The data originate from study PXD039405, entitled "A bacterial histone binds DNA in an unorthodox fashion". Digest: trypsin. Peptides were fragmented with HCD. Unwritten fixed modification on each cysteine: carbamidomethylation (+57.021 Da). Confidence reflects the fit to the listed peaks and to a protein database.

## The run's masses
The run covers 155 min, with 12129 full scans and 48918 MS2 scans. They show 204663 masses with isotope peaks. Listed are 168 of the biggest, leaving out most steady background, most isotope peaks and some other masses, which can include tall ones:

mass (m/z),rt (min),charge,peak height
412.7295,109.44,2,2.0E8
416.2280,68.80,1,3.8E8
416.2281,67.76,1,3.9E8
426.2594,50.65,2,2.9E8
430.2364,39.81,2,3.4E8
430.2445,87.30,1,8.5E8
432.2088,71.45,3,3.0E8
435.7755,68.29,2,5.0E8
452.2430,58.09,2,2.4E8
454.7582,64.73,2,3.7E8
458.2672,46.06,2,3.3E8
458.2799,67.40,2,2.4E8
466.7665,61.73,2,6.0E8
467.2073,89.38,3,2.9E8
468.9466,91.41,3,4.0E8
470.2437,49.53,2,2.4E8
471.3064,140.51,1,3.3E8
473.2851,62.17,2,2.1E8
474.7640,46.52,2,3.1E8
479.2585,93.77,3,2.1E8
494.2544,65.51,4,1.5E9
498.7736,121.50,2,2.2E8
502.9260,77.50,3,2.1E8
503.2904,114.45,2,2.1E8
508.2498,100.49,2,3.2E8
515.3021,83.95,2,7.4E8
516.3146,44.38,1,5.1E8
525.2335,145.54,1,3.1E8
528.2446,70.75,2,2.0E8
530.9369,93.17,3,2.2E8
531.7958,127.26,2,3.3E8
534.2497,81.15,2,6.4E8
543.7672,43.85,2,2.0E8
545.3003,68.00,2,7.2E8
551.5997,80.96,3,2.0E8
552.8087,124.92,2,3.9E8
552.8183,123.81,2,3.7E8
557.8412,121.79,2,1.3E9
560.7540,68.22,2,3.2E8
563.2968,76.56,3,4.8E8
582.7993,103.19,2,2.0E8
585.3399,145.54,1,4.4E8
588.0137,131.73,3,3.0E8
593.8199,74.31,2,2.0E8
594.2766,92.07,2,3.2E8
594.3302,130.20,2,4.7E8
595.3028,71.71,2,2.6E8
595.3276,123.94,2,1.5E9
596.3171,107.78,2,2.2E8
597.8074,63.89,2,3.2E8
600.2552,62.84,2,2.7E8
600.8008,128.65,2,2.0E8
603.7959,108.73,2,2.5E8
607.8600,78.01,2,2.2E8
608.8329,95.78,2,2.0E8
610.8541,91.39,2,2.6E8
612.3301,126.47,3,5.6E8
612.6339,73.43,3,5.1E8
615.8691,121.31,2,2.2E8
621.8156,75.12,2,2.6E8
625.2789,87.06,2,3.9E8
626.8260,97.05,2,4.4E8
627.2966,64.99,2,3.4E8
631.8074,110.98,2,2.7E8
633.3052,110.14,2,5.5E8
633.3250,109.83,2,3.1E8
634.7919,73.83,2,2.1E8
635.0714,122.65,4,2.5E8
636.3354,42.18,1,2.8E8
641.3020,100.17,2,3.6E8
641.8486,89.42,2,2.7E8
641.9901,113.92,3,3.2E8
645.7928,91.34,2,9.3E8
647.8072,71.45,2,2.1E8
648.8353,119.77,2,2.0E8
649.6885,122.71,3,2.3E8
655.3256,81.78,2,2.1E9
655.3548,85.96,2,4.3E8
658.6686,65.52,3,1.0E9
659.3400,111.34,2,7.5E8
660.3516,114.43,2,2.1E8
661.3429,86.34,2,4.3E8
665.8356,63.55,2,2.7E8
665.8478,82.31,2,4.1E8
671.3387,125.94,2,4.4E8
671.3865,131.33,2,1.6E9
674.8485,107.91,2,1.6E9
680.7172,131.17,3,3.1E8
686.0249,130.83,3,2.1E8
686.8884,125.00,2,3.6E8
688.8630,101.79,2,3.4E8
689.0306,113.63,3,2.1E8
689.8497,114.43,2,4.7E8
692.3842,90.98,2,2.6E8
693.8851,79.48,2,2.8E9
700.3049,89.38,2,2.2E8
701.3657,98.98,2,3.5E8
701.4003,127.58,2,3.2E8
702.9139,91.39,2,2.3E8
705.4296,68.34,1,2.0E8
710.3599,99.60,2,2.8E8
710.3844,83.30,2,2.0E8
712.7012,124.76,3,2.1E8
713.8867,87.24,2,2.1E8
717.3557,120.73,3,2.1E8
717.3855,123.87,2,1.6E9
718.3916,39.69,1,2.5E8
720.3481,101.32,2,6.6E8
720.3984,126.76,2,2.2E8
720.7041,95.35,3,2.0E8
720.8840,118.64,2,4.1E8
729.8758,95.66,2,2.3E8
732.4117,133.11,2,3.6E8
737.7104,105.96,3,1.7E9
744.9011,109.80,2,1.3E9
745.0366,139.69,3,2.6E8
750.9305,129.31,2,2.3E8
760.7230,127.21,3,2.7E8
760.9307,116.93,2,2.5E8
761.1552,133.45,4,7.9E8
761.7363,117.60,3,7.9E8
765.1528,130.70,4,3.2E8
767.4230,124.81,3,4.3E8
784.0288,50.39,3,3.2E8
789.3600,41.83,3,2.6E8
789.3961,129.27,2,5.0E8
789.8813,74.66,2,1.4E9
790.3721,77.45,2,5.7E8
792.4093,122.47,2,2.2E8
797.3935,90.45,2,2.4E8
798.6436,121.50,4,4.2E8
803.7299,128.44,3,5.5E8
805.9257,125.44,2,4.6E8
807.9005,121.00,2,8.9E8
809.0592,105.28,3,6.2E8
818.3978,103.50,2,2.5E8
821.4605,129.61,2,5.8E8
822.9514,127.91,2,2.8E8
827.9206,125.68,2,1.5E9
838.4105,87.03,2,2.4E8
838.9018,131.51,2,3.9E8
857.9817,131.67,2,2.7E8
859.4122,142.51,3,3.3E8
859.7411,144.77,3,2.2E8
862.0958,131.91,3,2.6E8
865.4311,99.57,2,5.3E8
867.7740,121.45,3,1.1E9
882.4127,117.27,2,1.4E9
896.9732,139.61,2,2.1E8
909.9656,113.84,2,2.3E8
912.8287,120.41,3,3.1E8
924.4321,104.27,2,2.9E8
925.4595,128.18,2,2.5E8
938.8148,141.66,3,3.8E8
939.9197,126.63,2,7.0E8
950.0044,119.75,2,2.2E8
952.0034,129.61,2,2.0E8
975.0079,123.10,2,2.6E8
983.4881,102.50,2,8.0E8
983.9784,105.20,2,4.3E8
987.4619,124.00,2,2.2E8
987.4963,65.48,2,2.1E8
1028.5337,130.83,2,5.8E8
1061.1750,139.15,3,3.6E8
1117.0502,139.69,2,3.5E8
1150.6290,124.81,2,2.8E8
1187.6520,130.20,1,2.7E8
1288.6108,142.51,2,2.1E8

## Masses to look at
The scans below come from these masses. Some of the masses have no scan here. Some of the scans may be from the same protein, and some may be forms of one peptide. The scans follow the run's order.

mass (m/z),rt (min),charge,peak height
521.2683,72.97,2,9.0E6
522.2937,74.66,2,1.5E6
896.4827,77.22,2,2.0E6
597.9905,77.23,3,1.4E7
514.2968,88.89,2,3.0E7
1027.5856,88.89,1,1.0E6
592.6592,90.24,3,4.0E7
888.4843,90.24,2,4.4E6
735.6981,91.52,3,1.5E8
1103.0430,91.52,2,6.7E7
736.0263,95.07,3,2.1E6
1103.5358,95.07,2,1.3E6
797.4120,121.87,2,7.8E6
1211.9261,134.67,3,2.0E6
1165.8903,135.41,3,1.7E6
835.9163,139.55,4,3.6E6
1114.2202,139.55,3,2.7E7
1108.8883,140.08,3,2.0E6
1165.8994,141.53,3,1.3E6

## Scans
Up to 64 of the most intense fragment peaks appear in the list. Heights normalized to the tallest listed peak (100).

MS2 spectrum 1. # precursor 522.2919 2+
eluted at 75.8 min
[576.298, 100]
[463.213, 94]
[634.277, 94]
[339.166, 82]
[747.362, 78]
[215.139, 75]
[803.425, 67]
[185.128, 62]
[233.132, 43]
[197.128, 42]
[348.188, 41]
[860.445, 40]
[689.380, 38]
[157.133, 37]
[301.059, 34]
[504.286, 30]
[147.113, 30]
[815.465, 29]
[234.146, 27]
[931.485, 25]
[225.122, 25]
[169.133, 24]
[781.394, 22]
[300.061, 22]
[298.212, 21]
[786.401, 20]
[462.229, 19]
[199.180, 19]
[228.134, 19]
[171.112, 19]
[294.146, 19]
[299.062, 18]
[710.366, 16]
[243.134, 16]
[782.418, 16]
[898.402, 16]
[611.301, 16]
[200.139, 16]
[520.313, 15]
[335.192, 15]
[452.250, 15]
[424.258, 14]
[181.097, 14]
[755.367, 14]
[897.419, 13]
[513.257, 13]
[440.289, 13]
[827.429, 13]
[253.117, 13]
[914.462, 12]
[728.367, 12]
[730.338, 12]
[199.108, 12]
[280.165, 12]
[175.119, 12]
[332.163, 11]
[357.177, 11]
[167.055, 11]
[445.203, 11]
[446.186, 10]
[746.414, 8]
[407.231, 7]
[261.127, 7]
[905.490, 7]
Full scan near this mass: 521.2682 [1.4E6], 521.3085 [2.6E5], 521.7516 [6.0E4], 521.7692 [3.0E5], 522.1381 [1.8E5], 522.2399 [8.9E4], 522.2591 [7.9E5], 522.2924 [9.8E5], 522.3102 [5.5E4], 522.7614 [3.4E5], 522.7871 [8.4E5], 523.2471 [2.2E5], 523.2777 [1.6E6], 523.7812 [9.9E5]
Assigned peaks: y1 = 147.113, y2 = 294.146, y3 = 407.231, y4 = 504.286, y6 = 746.414, b2 = 199.108, y4-CH4SO = 440.289, b2-H2O = 181.097, b3-H2O = 280.165, a2 = 171.112
Sequence: PTVLEPIM[+15.9949]K
Estimated confidence: leaning

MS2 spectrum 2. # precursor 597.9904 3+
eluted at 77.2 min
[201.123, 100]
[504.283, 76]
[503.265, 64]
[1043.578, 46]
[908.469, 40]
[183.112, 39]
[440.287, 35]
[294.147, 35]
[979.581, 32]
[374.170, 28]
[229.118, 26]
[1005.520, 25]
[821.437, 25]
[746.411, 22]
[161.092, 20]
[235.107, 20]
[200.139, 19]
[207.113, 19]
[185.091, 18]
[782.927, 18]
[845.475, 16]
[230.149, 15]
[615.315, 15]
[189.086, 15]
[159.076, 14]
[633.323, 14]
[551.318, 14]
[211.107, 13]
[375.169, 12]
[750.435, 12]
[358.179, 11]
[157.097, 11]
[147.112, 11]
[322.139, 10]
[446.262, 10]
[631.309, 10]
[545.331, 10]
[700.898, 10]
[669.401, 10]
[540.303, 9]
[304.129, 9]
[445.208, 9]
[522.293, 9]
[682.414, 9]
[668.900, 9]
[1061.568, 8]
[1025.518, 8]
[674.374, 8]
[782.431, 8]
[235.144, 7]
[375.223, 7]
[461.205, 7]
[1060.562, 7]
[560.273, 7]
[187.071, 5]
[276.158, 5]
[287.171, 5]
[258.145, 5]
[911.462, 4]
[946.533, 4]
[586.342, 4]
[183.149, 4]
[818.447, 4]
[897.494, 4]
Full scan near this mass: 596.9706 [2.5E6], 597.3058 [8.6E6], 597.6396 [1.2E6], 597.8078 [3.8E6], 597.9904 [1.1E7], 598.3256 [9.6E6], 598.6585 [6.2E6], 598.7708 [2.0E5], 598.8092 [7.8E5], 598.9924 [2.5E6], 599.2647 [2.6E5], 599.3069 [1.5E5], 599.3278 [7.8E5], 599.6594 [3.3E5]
Assigned peaks: y1 = 147.112, y2 = 294.147, y4 = 504.283, y5 = 633.323, y6 = 746.411, y7 = 845.475, y8 = 946.533, y9 = 1043.578, y9^2+ = 522.293, y10^2+ = 586.342, y13^2+ = 700.898, y14^2+ = 782.431, b2 = 229.118, y2-CH4SO = 230.149, y4-CH4SO = 440.287, y5-H2O = 615.315, y6-CH4SO = 682.414, y9-CH4SO = 979.581, b2-H2O = 211.107, b3-H2O = 374.170, b4-H2O = 445.208, a2 = 201.123, internal AS = 159.076, internal AK = 200.139, internal YA-CO = 207.113, internal YA = 235.107, internal SAK = 287.171, internal YAS-H2O = 304.129, internal YAS = 322.139, internal PIM[+15.9949] = 358.179, internal PTVLE = 540.303
Sequence: EVYASAKPTVLEPIM[+15.9949]K
Estimated confidence: tentative
Not ruled out: EVYSAAKPTVLEPIM[+15.9949]K (tentative)
More than one sequence is compatible with the scan.

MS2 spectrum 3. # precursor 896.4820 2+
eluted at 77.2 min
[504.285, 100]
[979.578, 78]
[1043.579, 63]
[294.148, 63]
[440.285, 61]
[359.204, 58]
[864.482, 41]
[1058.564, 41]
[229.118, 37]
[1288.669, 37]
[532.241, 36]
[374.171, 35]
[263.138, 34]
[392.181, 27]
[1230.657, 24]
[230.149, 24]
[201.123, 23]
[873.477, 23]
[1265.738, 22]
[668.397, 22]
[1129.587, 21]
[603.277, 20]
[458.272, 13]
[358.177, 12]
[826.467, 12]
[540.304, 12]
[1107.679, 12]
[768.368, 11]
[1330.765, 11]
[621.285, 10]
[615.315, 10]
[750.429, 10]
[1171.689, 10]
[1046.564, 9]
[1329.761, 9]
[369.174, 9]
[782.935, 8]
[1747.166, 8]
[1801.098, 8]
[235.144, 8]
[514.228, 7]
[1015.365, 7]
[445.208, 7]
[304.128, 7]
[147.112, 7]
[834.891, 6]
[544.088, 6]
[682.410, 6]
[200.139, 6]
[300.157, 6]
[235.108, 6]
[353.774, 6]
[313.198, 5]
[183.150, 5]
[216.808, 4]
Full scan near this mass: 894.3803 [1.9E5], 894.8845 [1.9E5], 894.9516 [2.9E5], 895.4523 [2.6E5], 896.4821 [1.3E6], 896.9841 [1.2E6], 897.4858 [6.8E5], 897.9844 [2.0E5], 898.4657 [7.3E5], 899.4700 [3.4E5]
Assigned peaks: y1 = 147.112, y2 = 294.148, y4 = 504.285, y9 = 1043.579, y10 = 1171.689, y12 = 1329.761, b2 = 229.118, b3 = 392.181, b6 = 621.285, b10 = 1046.564, b12 = 1288.669, y2-CH4SO = 230.149, y4-CH4SO = 440.285, y5-H2O = 615.315, y6-CH4SO = 682.410, y9-CH4SO = 979.578, y10-CH4SO = 1107.679, y12-CH4SO = 1265.738, b3-H2O = 374.171, b4-H2O = 445.208, b5-H2O = 532.241, b6-H2O = 603.277, a2 = 201.123, prec-CH4SO^2+ = 864.482, internal AK = 200.139, internal YA = 235.108, internal VY-CO = 235.144, internal VY = 263.138, internal PIM[+15.9949] = 358.177, internal PTVLE = 540.304, y12 isotope = 1330.765
Sequence: EVYASAKPTVLEPIM[+15.9949]K
Estimated confidence: fairly confident
Not ruled out: EVYSAAKPTVLEPIM[+15.9949]K (doubtful)
More than one sequence is compatible with the scan.

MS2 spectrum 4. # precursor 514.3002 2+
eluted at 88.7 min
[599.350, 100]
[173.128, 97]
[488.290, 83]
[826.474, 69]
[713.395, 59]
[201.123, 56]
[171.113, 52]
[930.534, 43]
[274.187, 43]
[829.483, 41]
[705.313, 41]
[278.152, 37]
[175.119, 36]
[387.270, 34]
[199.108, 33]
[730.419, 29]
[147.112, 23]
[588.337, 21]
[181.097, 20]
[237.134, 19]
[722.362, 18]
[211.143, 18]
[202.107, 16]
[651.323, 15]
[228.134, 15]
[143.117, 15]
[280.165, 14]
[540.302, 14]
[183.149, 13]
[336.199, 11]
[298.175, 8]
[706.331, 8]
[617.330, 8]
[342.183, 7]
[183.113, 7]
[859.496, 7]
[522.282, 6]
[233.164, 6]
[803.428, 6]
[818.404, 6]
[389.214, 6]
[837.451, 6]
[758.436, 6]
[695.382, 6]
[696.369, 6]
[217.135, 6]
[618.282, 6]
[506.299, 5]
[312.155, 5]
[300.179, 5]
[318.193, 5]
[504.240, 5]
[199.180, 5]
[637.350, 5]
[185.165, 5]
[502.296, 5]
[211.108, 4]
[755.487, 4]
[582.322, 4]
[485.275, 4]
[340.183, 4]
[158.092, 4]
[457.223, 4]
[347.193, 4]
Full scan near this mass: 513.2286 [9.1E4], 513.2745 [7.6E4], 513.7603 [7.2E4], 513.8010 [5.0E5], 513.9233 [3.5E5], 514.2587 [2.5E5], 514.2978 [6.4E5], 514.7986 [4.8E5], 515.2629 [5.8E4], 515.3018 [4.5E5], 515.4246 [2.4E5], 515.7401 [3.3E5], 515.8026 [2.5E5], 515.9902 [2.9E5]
Assigned peaks: y1 = 147.112, y2 = 278.152, y4 = 488.290, y5 = 617.330, y6 = 730.419, y7 = 829.483, y8 = 930.534, b2 = 199.108, b3 = 298.175, b5 = 540.302, b6 = 637.350, y6-NH3 = 713.395, b2-H2O = 181.097, b3-H2O = 280.165, a2 = 171.113, internal LEP = 340.183, internal PIM = 342.183
Sequence: PTVLEPIMK
Estimated confidence: fairly confident

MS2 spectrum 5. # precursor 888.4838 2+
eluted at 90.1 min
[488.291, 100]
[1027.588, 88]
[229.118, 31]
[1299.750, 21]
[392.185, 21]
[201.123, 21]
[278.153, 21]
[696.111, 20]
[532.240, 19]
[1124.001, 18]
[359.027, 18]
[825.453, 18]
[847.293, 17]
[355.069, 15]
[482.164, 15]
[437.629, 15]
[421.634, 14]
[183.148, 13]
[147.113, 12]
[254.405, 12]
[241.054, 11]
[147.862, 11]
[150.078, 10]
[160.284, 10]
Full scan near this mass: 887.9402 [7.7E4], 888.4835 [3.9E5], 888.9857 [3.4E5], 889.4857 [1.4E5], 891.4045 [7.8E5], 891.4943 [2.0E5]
Compared with scan 4, the neutral mass is about 748.37 Da heavier. Shared peaks include scan 4's y1, y2 and y4.
Assigned peaks: y1 = 147.113, y2 = 278.153, y4 = 488.291, y9 = 1027.588, b2 = 229.118, b3 = 392.185, b5-H2O = 532.240, a2 = 201.123
Sequence: EVYSAAKPTVLEPIMK
Estimated confidence: fairly confident

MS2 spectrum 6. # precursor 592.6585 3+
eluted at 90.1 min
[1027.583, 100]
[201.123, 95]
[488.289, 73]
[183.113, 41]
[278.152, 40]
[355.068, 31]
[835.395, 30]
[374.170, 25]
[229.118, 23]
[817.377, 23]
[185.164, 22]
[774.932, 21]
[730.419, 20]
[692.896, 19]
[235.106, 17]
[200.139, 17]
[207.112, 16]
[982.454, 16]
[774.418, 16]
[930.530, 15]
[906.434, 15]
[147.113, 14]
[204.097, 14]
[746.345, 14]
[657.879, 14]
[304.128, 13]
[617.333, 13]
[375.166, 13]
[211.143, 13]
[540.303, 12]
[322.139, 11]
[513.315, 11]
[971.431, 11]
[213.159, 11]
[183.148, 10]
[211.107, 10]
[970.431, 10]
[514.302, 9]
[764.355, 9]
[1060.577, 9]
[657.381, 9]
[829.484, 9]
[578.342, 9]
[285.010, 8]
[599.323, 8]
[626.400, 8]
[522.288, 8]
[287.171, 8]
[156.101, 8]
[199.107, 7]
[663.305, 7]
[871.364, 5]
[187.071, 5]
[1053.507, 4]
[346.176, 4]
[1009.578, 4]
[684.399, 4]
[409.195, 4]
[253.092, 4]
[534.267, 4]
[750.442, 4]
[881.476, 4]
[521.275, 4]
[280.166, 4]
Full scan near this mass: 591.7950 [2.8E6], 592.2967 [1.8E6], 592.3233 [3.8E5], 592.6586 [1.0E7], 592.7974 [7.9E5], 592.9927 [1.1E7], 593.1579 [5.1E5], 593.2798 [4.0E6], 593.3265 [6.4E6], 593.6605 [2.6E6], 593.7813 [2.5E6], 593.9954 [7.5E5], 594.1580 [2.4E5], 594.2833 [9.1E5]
Against scan 3, this peptide measures about 16.00 Da lighter. The peaks in common include that scan's b2 and y1. Shifted by that mass: that scan's y2 to 278.152, y4 to 488.289, y9 to 1027.583.
Assigned peaks: y1 = 147.113, y2 = 278.152, y4 = 488.289, y5 = 617.333, y6 = 730.419, y7 = 829.484, y8 = 930.530, y9 = 1027.583, y10^2+ = 578.342, y12^2+ = 657.381, y13^2+ = 692.896, b2 = 229.118, y5-H2O = 599.323, y9-H2O = 1009.578, b2-H2O = 211.107, b3-H2O = 374.170, a2 = 201.123, internal PI-CO = 183.148, internal VL-CO = 185.164, internal PT = 199.107, internal AK = 200.139, internal YA-CO = 207.112, internal PI = 211.143, internal VL = 213.159, internal YA = 235.106, internal SAK = 287.171, internal YAS-H2O = 304.128, internal YAS = 322.139, internal PTVLE = 540.303, y12^2+ isotope = 657.879
Sequence: EVYASAKPTVLEPIMK
Estimated confidence: fairly confident
Not ruled out: EVYSAAKPTVLEPIMK (doubtful)
More than one sequence is compatible with the scan.

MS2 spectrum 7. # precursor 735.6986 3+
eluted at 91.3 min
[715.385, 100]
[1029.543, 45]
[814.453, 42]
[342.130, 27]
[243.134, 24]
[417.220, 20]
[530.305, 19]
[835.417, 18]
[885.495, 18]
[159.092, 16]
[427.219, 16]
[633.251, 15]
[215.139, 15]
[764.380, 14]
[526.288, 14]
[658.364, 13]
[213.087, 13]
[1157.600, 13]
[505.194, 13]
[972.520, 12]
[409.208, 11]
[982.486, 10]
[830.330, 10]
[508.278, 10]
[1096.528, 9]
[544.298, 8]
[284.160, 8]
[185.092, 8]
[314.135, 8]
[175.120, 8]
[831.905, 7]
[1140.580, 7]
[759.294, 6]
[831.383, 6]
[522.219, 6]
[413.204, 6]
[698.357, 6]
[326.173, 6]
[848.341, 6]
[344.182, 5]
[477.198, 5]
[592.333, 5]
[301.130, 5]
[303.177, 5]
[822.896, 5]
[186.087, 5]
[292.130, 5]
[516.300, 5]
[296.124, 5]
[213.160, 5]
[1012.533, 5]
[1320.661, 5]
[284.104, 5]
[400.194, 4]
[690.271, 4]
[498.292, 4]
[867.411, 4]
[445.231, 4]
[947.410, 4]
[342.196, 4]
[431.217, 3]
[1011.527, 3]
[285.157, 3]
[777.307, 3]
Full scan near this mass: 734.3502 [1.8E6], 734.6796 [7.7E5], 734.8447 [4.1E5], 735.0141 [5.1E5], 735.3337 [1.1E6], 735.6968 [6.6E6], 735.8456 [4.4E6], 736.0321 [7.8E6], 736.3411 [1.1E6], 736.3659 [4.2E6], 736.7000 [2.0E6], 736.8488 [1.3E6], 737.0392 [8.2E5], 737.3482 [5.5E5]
Assigned peaks: y1 = 175.120, y2 = 303.177, y3 = 417.220, y4 = 530.305, y5 = 658.364, y6 = 715.385, y7 = 814.453, y8 = 885.495, y9 = 972.520, y10 = 1029.543, y11 = 1157.600, y12 = 1320.661, b2 = 243.134, b3 = 344.182, b4 = 445.231, b5 = 544.298, y3-NH3 = 400.194, y6-NH3 = 698.357, y10-H2O = 1011.527, y11-NH3 = 1140.580, b3-H2O = 326.173, b4-H2O = 427.219, b5-H2O = 526.288, b8-H2O = 867.411, a2 = 215.139, a5 = 516.300, internal PD-CO = 185.092, internal QG = 186.087, internal PD = 213.087, internal VGQ = 285.157, internal YQ = 292.130, internal PDE = 342.130, internal TVPD = 413.204, internal ETTV = 431.217, internal PDEY = 505.194, internal PDEYQ = 633.251, internal PDEYQG = 690.271
Sequence: LETTVPDEYQGSAVGQINQR
Estimated confidence: confident
Likely also present: TSWNFAGDSGSTIK (2+), giving y6 = 592.333, y8 = 764.380, y9 = 835.417, y10 = 982.486, y11 = 1096.528

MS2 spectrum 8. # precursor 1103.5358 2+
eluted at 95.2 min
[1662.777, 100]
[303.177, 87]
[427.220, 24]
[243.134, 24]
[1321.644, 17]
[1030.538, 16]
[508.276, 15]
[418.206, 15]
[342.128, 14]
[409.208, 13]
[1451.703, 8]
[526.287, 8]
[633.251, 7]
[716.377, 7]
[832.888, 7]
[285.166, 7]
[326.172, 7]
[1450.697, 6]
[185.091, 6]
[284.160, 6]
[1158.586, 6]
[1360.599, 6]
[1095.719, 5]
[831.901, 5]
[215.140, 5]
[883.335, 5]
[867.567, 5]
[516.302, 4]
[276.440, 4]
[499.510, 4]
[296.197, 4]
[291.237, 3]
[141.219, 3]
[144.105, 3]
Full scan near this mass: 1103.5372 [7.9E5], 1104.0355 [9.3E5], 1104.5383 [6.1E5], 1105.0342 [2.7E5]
Relative to scan 7, this peptide measures about 0.98 Da heavier. The peaks in common include scan 7's b2 and y2. Moved by the same mass: that scan's y3 to 418.206, y6 to 716.377, y10 to 1030.538, y11 to 1158.586, y12 to 1321.644.
Assigned peaks: y2 = 303.177, y3 = 418.206, y6 = 716.377, y10 = 1030.538, y11 = 1158.586, y12 = 1321.644, y13 = 1450.697, y15 = 1662.777, y15^2+ = 831.901, b2 = 243.134, y2-H2O = 285.166, b3-H2O = 326.172, b4-H2O = 427.220, b5-H2O = 526.287, a2 = 215.140, internal PDE = 342.128, internal PDEYQ = 633.251, y13 isotope = 1451.703
Sequence: LETTVPDEYQGSAVGQIN[+0.9840]QR
Estimated confidence: fairly confident

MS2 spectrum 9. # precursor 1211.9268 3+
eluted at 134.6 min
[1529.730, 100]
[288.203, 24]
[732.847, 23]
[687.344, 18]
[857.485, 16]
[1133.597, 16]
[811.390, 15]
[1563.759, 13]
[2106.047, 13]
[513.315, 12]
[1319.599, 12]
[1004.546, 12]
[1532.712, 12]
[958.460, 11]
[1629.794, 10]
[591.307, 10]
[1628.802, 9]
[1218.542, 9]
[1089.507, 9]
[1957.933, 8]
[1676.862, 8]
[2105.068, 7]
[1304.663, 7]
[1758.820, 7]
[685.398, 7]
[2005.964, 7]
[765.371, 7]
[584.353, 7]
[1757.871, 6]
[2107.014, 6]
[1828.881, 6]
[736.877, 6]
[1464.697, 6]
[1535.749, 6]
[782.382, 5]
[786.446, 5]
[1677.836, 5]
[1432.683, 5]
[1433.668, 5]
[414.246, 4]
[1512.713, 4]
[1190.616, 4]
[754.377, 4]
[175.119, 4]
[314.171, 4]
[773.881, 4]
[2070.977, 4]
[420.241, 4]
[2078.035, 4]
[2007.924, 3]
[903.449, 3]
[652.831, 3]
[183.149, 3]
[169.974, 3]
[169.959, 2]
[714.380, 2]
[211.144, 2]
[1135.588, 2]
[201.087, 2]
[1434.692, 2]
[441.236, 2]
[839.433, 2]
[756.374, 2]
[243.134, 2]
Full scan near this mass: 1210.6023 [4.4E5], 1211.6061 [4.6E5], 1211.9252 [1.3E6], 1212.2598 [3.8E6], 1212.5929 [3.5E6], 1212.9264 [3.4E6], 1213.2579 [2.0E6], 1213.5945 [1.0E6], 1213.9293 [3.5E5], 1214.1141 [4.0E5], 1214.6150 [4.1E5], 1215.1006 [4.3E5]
Assigned peaks: y1 = 175.119, y2 = 288.203, y5 = 591.307, y6 = 754.377, y7 = 811.390, y8 = 958.460, y9 = 1089.507, y10 = 1218.542, y11 = 1319.599, y12 = 1432.683, y13 = 1529.730, y13^2+ = 765.371, y14 = 1628.802, y15 = 1757.871, y16 = 1828.881, y17 = 1957.933, y18 = 2070.977, b4 = 414.246, b5 = 513.315, b6 = 584.353, b7 = 685.398, b8 = 786.446, b9 = 857.485, b10 = 1004.546, b11 = 1133.597, b12 = 1190.616, b13 = 1304.663, b13^2+ = 652.831, b14 = 1464.697, b14^2+ = 732.847, b15 = 1563.759, b15^2+ = 782.382, b16 = 1676.862, b17^2+ = 903.449, b19 = 2005.964, b20 = 2105.068, y13-NH3 = 1512.713, y13-H2O^2+ = 756.374, b9-H2O^2+ = 420.241, b15-NH3^2+ = 773.881, internal PL-CO = 183.149, internal EA = 201.087, internal PL = 211.144, internal IE = 243.134, internal IEA = 314.171, internal PLTE = 441.236, y14 isotope = 1629.794
Sequence: RGSIVATTAFEGNCVIEAEVPLTEMFGYSTDLR
Estimated confidence: confident

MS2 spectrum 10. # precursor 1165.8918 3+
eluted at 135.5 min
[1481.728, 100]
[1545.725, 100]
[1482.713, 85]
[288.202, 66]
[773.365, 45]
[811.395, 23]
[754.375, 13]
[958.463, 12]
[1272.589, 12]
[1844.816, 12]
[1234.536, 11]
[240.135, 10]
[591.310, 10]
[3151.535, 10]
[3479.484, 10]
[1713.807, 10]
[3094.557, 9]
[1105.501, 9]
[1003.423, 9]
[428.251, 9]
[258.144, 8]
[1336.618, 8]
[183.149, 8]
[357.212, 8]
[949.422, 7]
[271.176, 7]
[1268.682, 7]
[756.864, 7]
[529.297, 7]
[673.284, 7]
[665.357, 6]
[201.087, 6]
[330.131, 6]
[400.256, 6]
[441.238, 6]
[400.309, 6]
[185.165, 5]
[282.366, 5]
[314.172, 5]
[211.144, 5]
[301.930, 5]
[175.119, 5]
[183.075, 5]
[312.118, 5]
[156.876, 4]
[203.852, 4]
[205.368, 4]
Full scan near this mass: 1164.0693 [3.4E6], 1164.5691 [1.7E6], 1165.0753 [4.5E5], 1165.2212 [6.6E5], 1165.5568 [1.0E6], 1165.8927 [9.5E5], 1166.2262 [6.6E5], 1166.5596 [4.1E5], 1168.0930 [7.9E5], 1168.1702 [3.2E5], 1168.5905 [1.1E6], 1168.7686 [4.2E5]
Assigned peaks: y1 = 175.119, y2 = 288.202, y5 = 591.310, y6 = 754.375, y7 = 811.395, y8 = 958.463, y9 = 1105.501, y10 = 1234.536, y13 = 1545.725, y13^2+ = 773.365, b3 = 258.144, b4 = 357.212, b5 = 428.251, b6 = 529.297, y2-NH3 = 271.176, y13-CH4SO = 1481.728, b3-H2O = 240.135, a5 = 400.256, internal EA-H2O = 183.075, internal PL-CO = 183.149, internal EA = 201.087, internal PL = 211.144, internal EAE-H2O = 312.118, internal IEA = 314.172, internal EAE = 330.131
Sequence: GSIVATTAFEGNCVIEAEVPLTEM[+15.9949]FGYSTDLR isolated at M+2
Estimated confidence: fairly confident

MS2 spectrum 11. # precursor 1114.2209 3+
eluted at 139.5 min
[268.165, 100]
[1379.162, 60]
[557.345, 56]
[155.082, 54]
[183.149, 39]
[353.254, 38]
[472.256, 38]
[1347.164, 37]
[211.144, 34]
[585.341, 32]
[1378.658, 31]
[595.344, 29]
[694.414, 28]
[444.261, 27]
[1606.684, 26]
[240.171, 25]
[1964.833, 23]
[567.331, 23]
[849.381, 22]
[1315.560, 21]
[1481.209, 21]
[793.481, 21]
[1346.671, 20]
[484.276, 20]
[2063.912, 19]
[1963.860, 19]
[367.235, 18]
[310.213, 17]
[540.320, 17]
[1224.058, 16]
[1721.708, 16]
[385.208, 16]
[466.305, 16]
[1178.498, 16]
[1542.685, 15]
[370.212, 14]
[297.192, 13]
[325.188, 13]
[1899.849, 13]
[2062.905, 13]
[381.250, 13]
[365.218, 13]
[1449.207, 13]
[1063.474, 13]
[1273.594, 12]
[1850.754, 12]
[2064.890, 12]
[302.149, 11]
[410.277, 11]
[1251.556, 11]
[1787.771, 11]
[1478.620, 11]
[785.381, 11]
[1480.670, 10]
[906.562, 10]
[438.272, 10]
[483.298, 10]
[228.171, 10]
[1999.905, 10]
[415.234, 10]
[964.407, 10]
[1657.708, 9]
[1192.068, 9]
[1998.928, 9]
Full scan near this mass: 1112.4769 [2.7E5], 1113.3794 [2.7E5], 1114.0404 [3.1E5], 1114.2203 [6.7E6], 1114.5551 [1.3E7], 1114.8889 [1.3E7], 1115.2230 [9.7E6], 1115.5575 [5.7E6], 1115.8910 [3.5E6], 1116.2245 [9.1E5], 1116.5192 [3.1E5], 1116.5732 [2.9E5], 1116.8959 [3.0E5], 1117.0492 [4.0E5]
Assigned peaks: y3 = 365.218, y7 = 849.381, y8 = 964.407, y9 = 1063.474, y10 = 1178.498, y11 = 1315.560, y12 = 1478.620, y14 = 1606.684, y15 = 1721.708, y16 = 1850.754, y18 = 2062.905, y22^2+ = 1224.058, y23^2+ = 1273.594, y25^2+ = 1378.658, b2 = 155.082, b3 = 268.165, b4 = 381.250, b5 = 438.272, b6 = 585.341, y7-CH4SO = 785.381, y11-CH4SO = 1251.556, y14-CH4SO = 1542.685, y15-CH4SO = 1657.708, y17-CH4SO = 1899.849, b6-H2O = 567.331, a3 = 240.171, a4 = 353.254, a5 = 410.277, a6 = 557.345, internal GFP = 302.149, internal PIV = 310.213, internal PIVG = 367.235, internal VGVE = 385.208, internal IGFP = 415.234, internal PIVGV = 466.305, internal PIVGVE = 595.344, y25^2+ isotope = 1379.162, y18 isotope = 2063.912
Sequence: GPLIGFPIVGVEVVLEDGAYHDVDSSYM[+15.9949]AFK
Estimated confidence: confident

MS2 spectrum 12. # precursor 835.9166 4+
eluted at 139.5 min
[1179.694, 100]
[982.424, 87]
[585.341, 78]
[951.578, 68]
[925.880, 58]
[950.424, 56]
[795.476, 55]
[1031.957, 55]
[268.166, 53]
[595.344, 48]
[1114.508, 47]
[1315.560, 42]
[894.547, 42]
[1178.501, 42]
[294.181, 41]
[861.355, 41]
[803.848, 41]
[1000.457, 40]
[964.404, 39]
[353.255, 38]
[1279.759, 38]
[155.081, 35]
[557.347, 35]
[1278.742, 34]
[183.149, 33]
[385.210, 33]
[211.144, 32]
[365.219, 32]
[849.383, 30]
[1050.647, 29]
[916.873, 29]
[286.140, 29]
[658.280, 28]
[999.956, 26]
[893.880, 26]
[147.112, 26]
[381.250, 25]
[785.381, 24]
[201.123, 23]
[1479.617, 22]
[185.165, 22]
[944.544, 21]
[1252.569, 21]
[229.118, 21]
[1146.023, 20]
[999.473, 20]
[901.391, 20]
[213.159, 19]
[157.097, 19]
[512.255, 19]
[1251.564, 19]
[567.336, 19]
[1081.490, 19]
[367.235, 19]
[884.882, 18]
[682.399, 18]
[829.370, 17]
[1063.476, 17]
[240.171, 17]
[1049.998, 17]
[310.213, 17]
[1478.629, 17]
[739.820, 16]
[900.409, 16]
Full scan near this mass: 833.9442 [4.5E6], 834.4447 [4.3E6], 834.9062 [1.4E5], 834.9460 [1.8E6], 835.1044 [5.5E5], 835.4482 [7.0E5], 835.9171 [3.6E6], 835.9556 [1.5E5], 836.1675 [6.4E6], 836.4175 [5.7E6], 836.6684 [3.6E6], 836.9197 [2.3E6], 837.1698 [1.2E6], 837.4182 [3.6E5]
The same neutral mass as scan 11, at another charge and at about the same time. Shared peaks include scan 11's b6, y3, y7, y8, y9, y10, y11 and y12.
Assigned peaks: y1 = 147.112, y2 = 294.181, y3 = 365.219, y4 = 512.255, y7 = 849.383, y8 = 964.404, y9 = 1063.476, y10 = 1178.501, y11 = 1315.560, y11^2+ = 658.280, y12 = 1478.629, y12^2+ = 739.820, y14^2+ = 803.848, y15^2+ = 861.355, y16^2+ = 925.880, y17^2+ = 982.424, y18^2+ = 1031.957, y19^2+ = 1081.490, y20^2+ = 1146.023, b2 = 155.081, b3 = 268.166, b4 = 381.250, b6 = 585.341, b7 = 682.399, b8 = 795.476, b9 = 894.547, b10 = 951.578, b11 = 1050.647, b12 = 1179.694, b13 = 1278.742, y7-CH4SO = 785.381, y8-CH4SO = 900.409, y9-CH4SO = 999.473, y10-CH4SO = 1114.508, y11-CH4SO = 1251.564, y16-CH4SO^2+ = 893.880, y16-H2O^2+ = 916.873, y17-CH4SO^2+ = 950.424, y18-CH4SO^2+ = 999.956, b6-H2O = 567.336, a3 = 240.171, a4 = 353.255, a6 = 557.347, internal VG = 157.097, internal PL-CO = 183.149, internal IV-CO = 185.165, internal VE-CO = 201.123, internal PL = 211.144, internal IV = 213.159, internal VE = 229.118, internal GVE = 286.140, internal PIV = 310.213, internal PIVG = 367.235, internal VGVE = 385.210, internal PIVGVE = 595.344, y18-CH4SO^2+ isotope = 1000.457, y11-CH4SO isotope = 1252.569
Sequence: GPLIGFPIVGVEVVLEDGAYHDVDSSYM[+15.9949]AFK
Estimated confidence: fairly confident

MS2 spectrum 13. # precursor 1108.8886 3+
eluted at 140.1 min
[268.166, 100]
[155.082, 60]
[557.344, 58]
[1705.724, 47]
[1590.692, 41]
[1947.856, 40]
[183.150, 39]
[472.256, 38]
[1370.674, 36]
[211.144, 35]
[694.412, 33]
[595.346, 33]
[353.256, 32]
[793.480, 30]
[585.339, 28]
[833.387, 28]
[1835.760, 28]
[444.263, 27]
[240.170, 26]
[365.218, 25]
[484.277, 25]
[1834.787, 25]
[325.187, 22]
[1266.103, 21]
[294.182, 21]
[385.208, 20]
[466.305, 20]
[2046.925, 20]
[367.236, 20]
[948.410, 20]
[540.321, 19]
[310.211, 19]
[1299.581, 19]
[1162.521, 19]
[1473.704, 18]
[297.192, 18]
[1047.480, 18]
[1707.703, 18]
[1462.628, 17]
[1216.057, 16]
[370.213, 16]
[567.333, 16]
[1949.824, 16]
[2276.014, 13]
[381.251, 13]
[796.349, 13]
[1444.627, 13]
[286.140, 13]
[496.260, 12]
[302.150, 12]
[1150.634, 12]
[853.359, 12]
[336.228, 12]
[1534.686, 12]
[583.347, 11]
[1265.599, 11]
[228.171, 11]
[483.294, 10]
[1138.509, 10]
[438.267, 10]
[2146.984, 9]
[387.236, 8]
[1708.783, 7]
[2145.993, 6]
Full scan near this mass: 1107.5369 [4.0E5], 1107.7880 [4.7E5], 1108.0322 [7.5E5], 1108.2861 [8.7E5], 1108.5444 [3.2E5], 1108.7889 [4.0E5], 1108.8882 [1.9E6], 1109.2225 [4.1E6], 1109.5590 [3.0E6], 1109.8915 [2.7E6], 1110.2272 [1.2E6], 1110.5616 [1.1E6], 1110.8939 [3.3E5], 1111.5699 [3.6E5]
Compared with scan 12, the neutral mass is about 15.99 Da lighter. Recurring here: scan 12's b2, b3, b4, b6, y2 and y3. Shifted by that mass: scan 12's y4 to 496.260, y7 to 833.387, y8 to 948.410, y9 to 1047.480, y10 to 1162.521.
Assigned peaks: y2 = 294.182, y3 = 365.218, y4 = 496.260, y7 = 833.387, y8 = 948.410, y9 = 1047.480, y10 = 1162.521, y11 = 1299.581, y12 = 1462.628, y14 = 1590.692, y15 = 1705.724, y15^2+ = 853.359, y16 = 1834.787, y17 = 1947.856, y18 = 2046.925, y19 = 2145.993, y22^2+ = 1216.057, y23^2+ = 1265.599, y25^2+ = 1370.674, b2 = 155.082, b3 = 268.166, b4 = 381.251, b5 = 438.267, b6 = 585.339, y12-H2O = 1444.627, b6-H2O = 567.333, a3 = 240.170, a4 = 353.256, a6 = 557.344, internal PL-CO = 183.150, internal PL = 211.144, internal GVE = 286.140, internal GFP = 302.150, internal PIV = 310.211, internal PIVG = 367.236, internal VGVE = 385.208, internal PIVGV = 466.305, internal PIVGVE = 595.346, y23^2+ isotope = 1266.103, y19 isotope = 2146.984
Sequence: GPLIGFPIVGVEVVLEDGAYHDVDSSYMAFK
Estimated confidence: confident

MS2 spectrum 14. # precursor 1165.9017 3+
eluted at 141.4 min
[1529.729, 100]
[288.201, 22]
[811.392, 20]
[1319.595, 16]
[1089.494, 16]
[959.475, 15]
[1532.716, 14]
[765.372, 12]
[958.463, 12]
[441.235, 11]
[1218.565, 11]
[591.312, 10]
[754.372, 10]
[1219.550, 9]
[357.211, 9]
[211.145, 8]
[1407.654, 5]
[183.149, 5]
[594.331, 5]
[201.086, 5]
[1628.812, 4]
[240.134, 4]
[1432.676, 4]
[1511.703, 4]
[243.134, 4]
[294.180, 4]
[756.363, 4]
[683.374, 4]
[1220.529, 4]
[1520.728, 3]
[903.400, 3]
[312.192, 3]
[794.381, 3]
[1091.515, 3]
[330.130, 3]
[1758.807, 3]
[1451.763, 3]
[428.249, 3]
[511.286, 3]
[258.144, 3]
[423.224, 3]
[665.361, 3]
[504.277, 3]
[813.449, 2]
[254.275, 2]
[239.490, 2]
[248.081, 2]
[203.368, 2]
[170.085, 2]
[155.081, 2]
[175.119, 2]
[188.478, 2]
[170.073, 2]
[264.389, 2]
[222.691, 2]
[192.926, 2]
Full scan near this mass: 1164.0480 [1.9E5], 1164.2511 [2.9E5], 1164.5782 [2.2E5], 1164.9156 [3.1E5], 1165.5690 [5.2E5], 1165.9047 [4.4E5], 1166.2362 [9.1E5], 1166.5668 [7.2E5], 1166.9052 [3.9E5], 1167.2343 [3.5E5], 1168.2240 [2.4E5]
Assigned peaks: y1 = 175.119, y2 = 288.201, y4 = 504.277, y5 = 591.312, y6 = 754.372, y7 = 811.392, y8 = 958.463, y9 = 1089.494, y11 = 1319.595, y12 = 1432.676, b3 = 258.144, b4 = 357.211, b5 = 428.249, b14 = 1407.654, b15 = 1520.728, b3-H2O = 240.134, b6-H2O = 511.286, b8-H2O = 683.374, b10-H2O = 959.475, internal EA = 201.086, internal IE = 243.134, internal EAE = 330.130
Sequence: GSIVATTAFEGNCVIEAEVP[+15.9949]LTEMFGYSTDLR isolated at M+2
Estimated confidence: fairly confident

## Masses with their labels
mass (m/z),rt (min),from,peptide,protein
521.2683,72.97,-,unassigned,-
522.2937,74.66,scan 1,PTVLEPIM[+15.9949]K (uncertain),"fusA2, if the peptide is right"
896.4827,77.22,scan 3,EVYASAKPTVLEPIM[+15.9949]K,fusA2
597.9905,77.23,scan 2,EVYASAKPTVLEPIM[+15.9949]K (uncertain),"fusA2, if the peptide is right"
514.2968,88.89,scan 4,PTVLEPIMK,fusA2
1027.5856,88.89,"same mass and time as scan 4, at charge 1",PTVLEPIMK,fusA2
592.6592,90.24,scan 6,EVYASAKPTVLEPIMK,fusA2
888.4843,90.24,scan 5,EVYSAAKPTVLEPIMK,-
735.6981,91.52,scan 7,LETTVPDEYQGSAVGQINQR,fusA2
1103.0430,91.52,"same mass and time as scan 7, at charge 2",LETTVPDEYQGSAVGQINQR,fusA2
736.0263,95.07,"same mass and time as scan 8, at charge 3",LETTVPDEYQGSAVGQIN[+0.9840]QR,fusA2
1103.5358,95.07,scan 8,LETTVPDEYQGSAVGQIN[+0.9840]QR,fusA2
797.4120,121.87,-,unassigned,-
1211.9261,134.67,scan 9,RGSIVATTAFEGNCVIEAEVPLTEMFGYSTDLR,fusA2
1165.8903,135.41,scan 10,GSIVATTAFEGNCVIEAEVPLTEM[+15.9949]FGYSTDLR isolated at M+2,fusA2
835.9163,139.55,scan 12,GPLIGFPIVGVEVVLEDGAYHDVDSSYM[+15.9949]AFK,fusA2
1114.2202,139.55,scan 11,GPLIGFPIVGVEVVLEDGAYHDVDSSYM[+15.9949]AFK,fusA2
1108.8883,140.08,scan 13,GPLIGFPIVGVEVVLEDGAYHDVDSSYMAFK,fusA2
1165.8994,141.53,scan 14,GSIVATTAFEGNCVIEAEVP[+15.9949]LTEMFGYSTDLR isolated at M+2,fusA2

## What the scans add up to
- Scans 3, 4, 6, 7, 8, 9, 10, 11, 12, 13 and 14: 6 peptides of Elongation factor G 2 (fusA2, Q6MP77). These scans cover residues 555-585 and 594-662 of its 702 residues. Scans 1 and 2 may belong here too.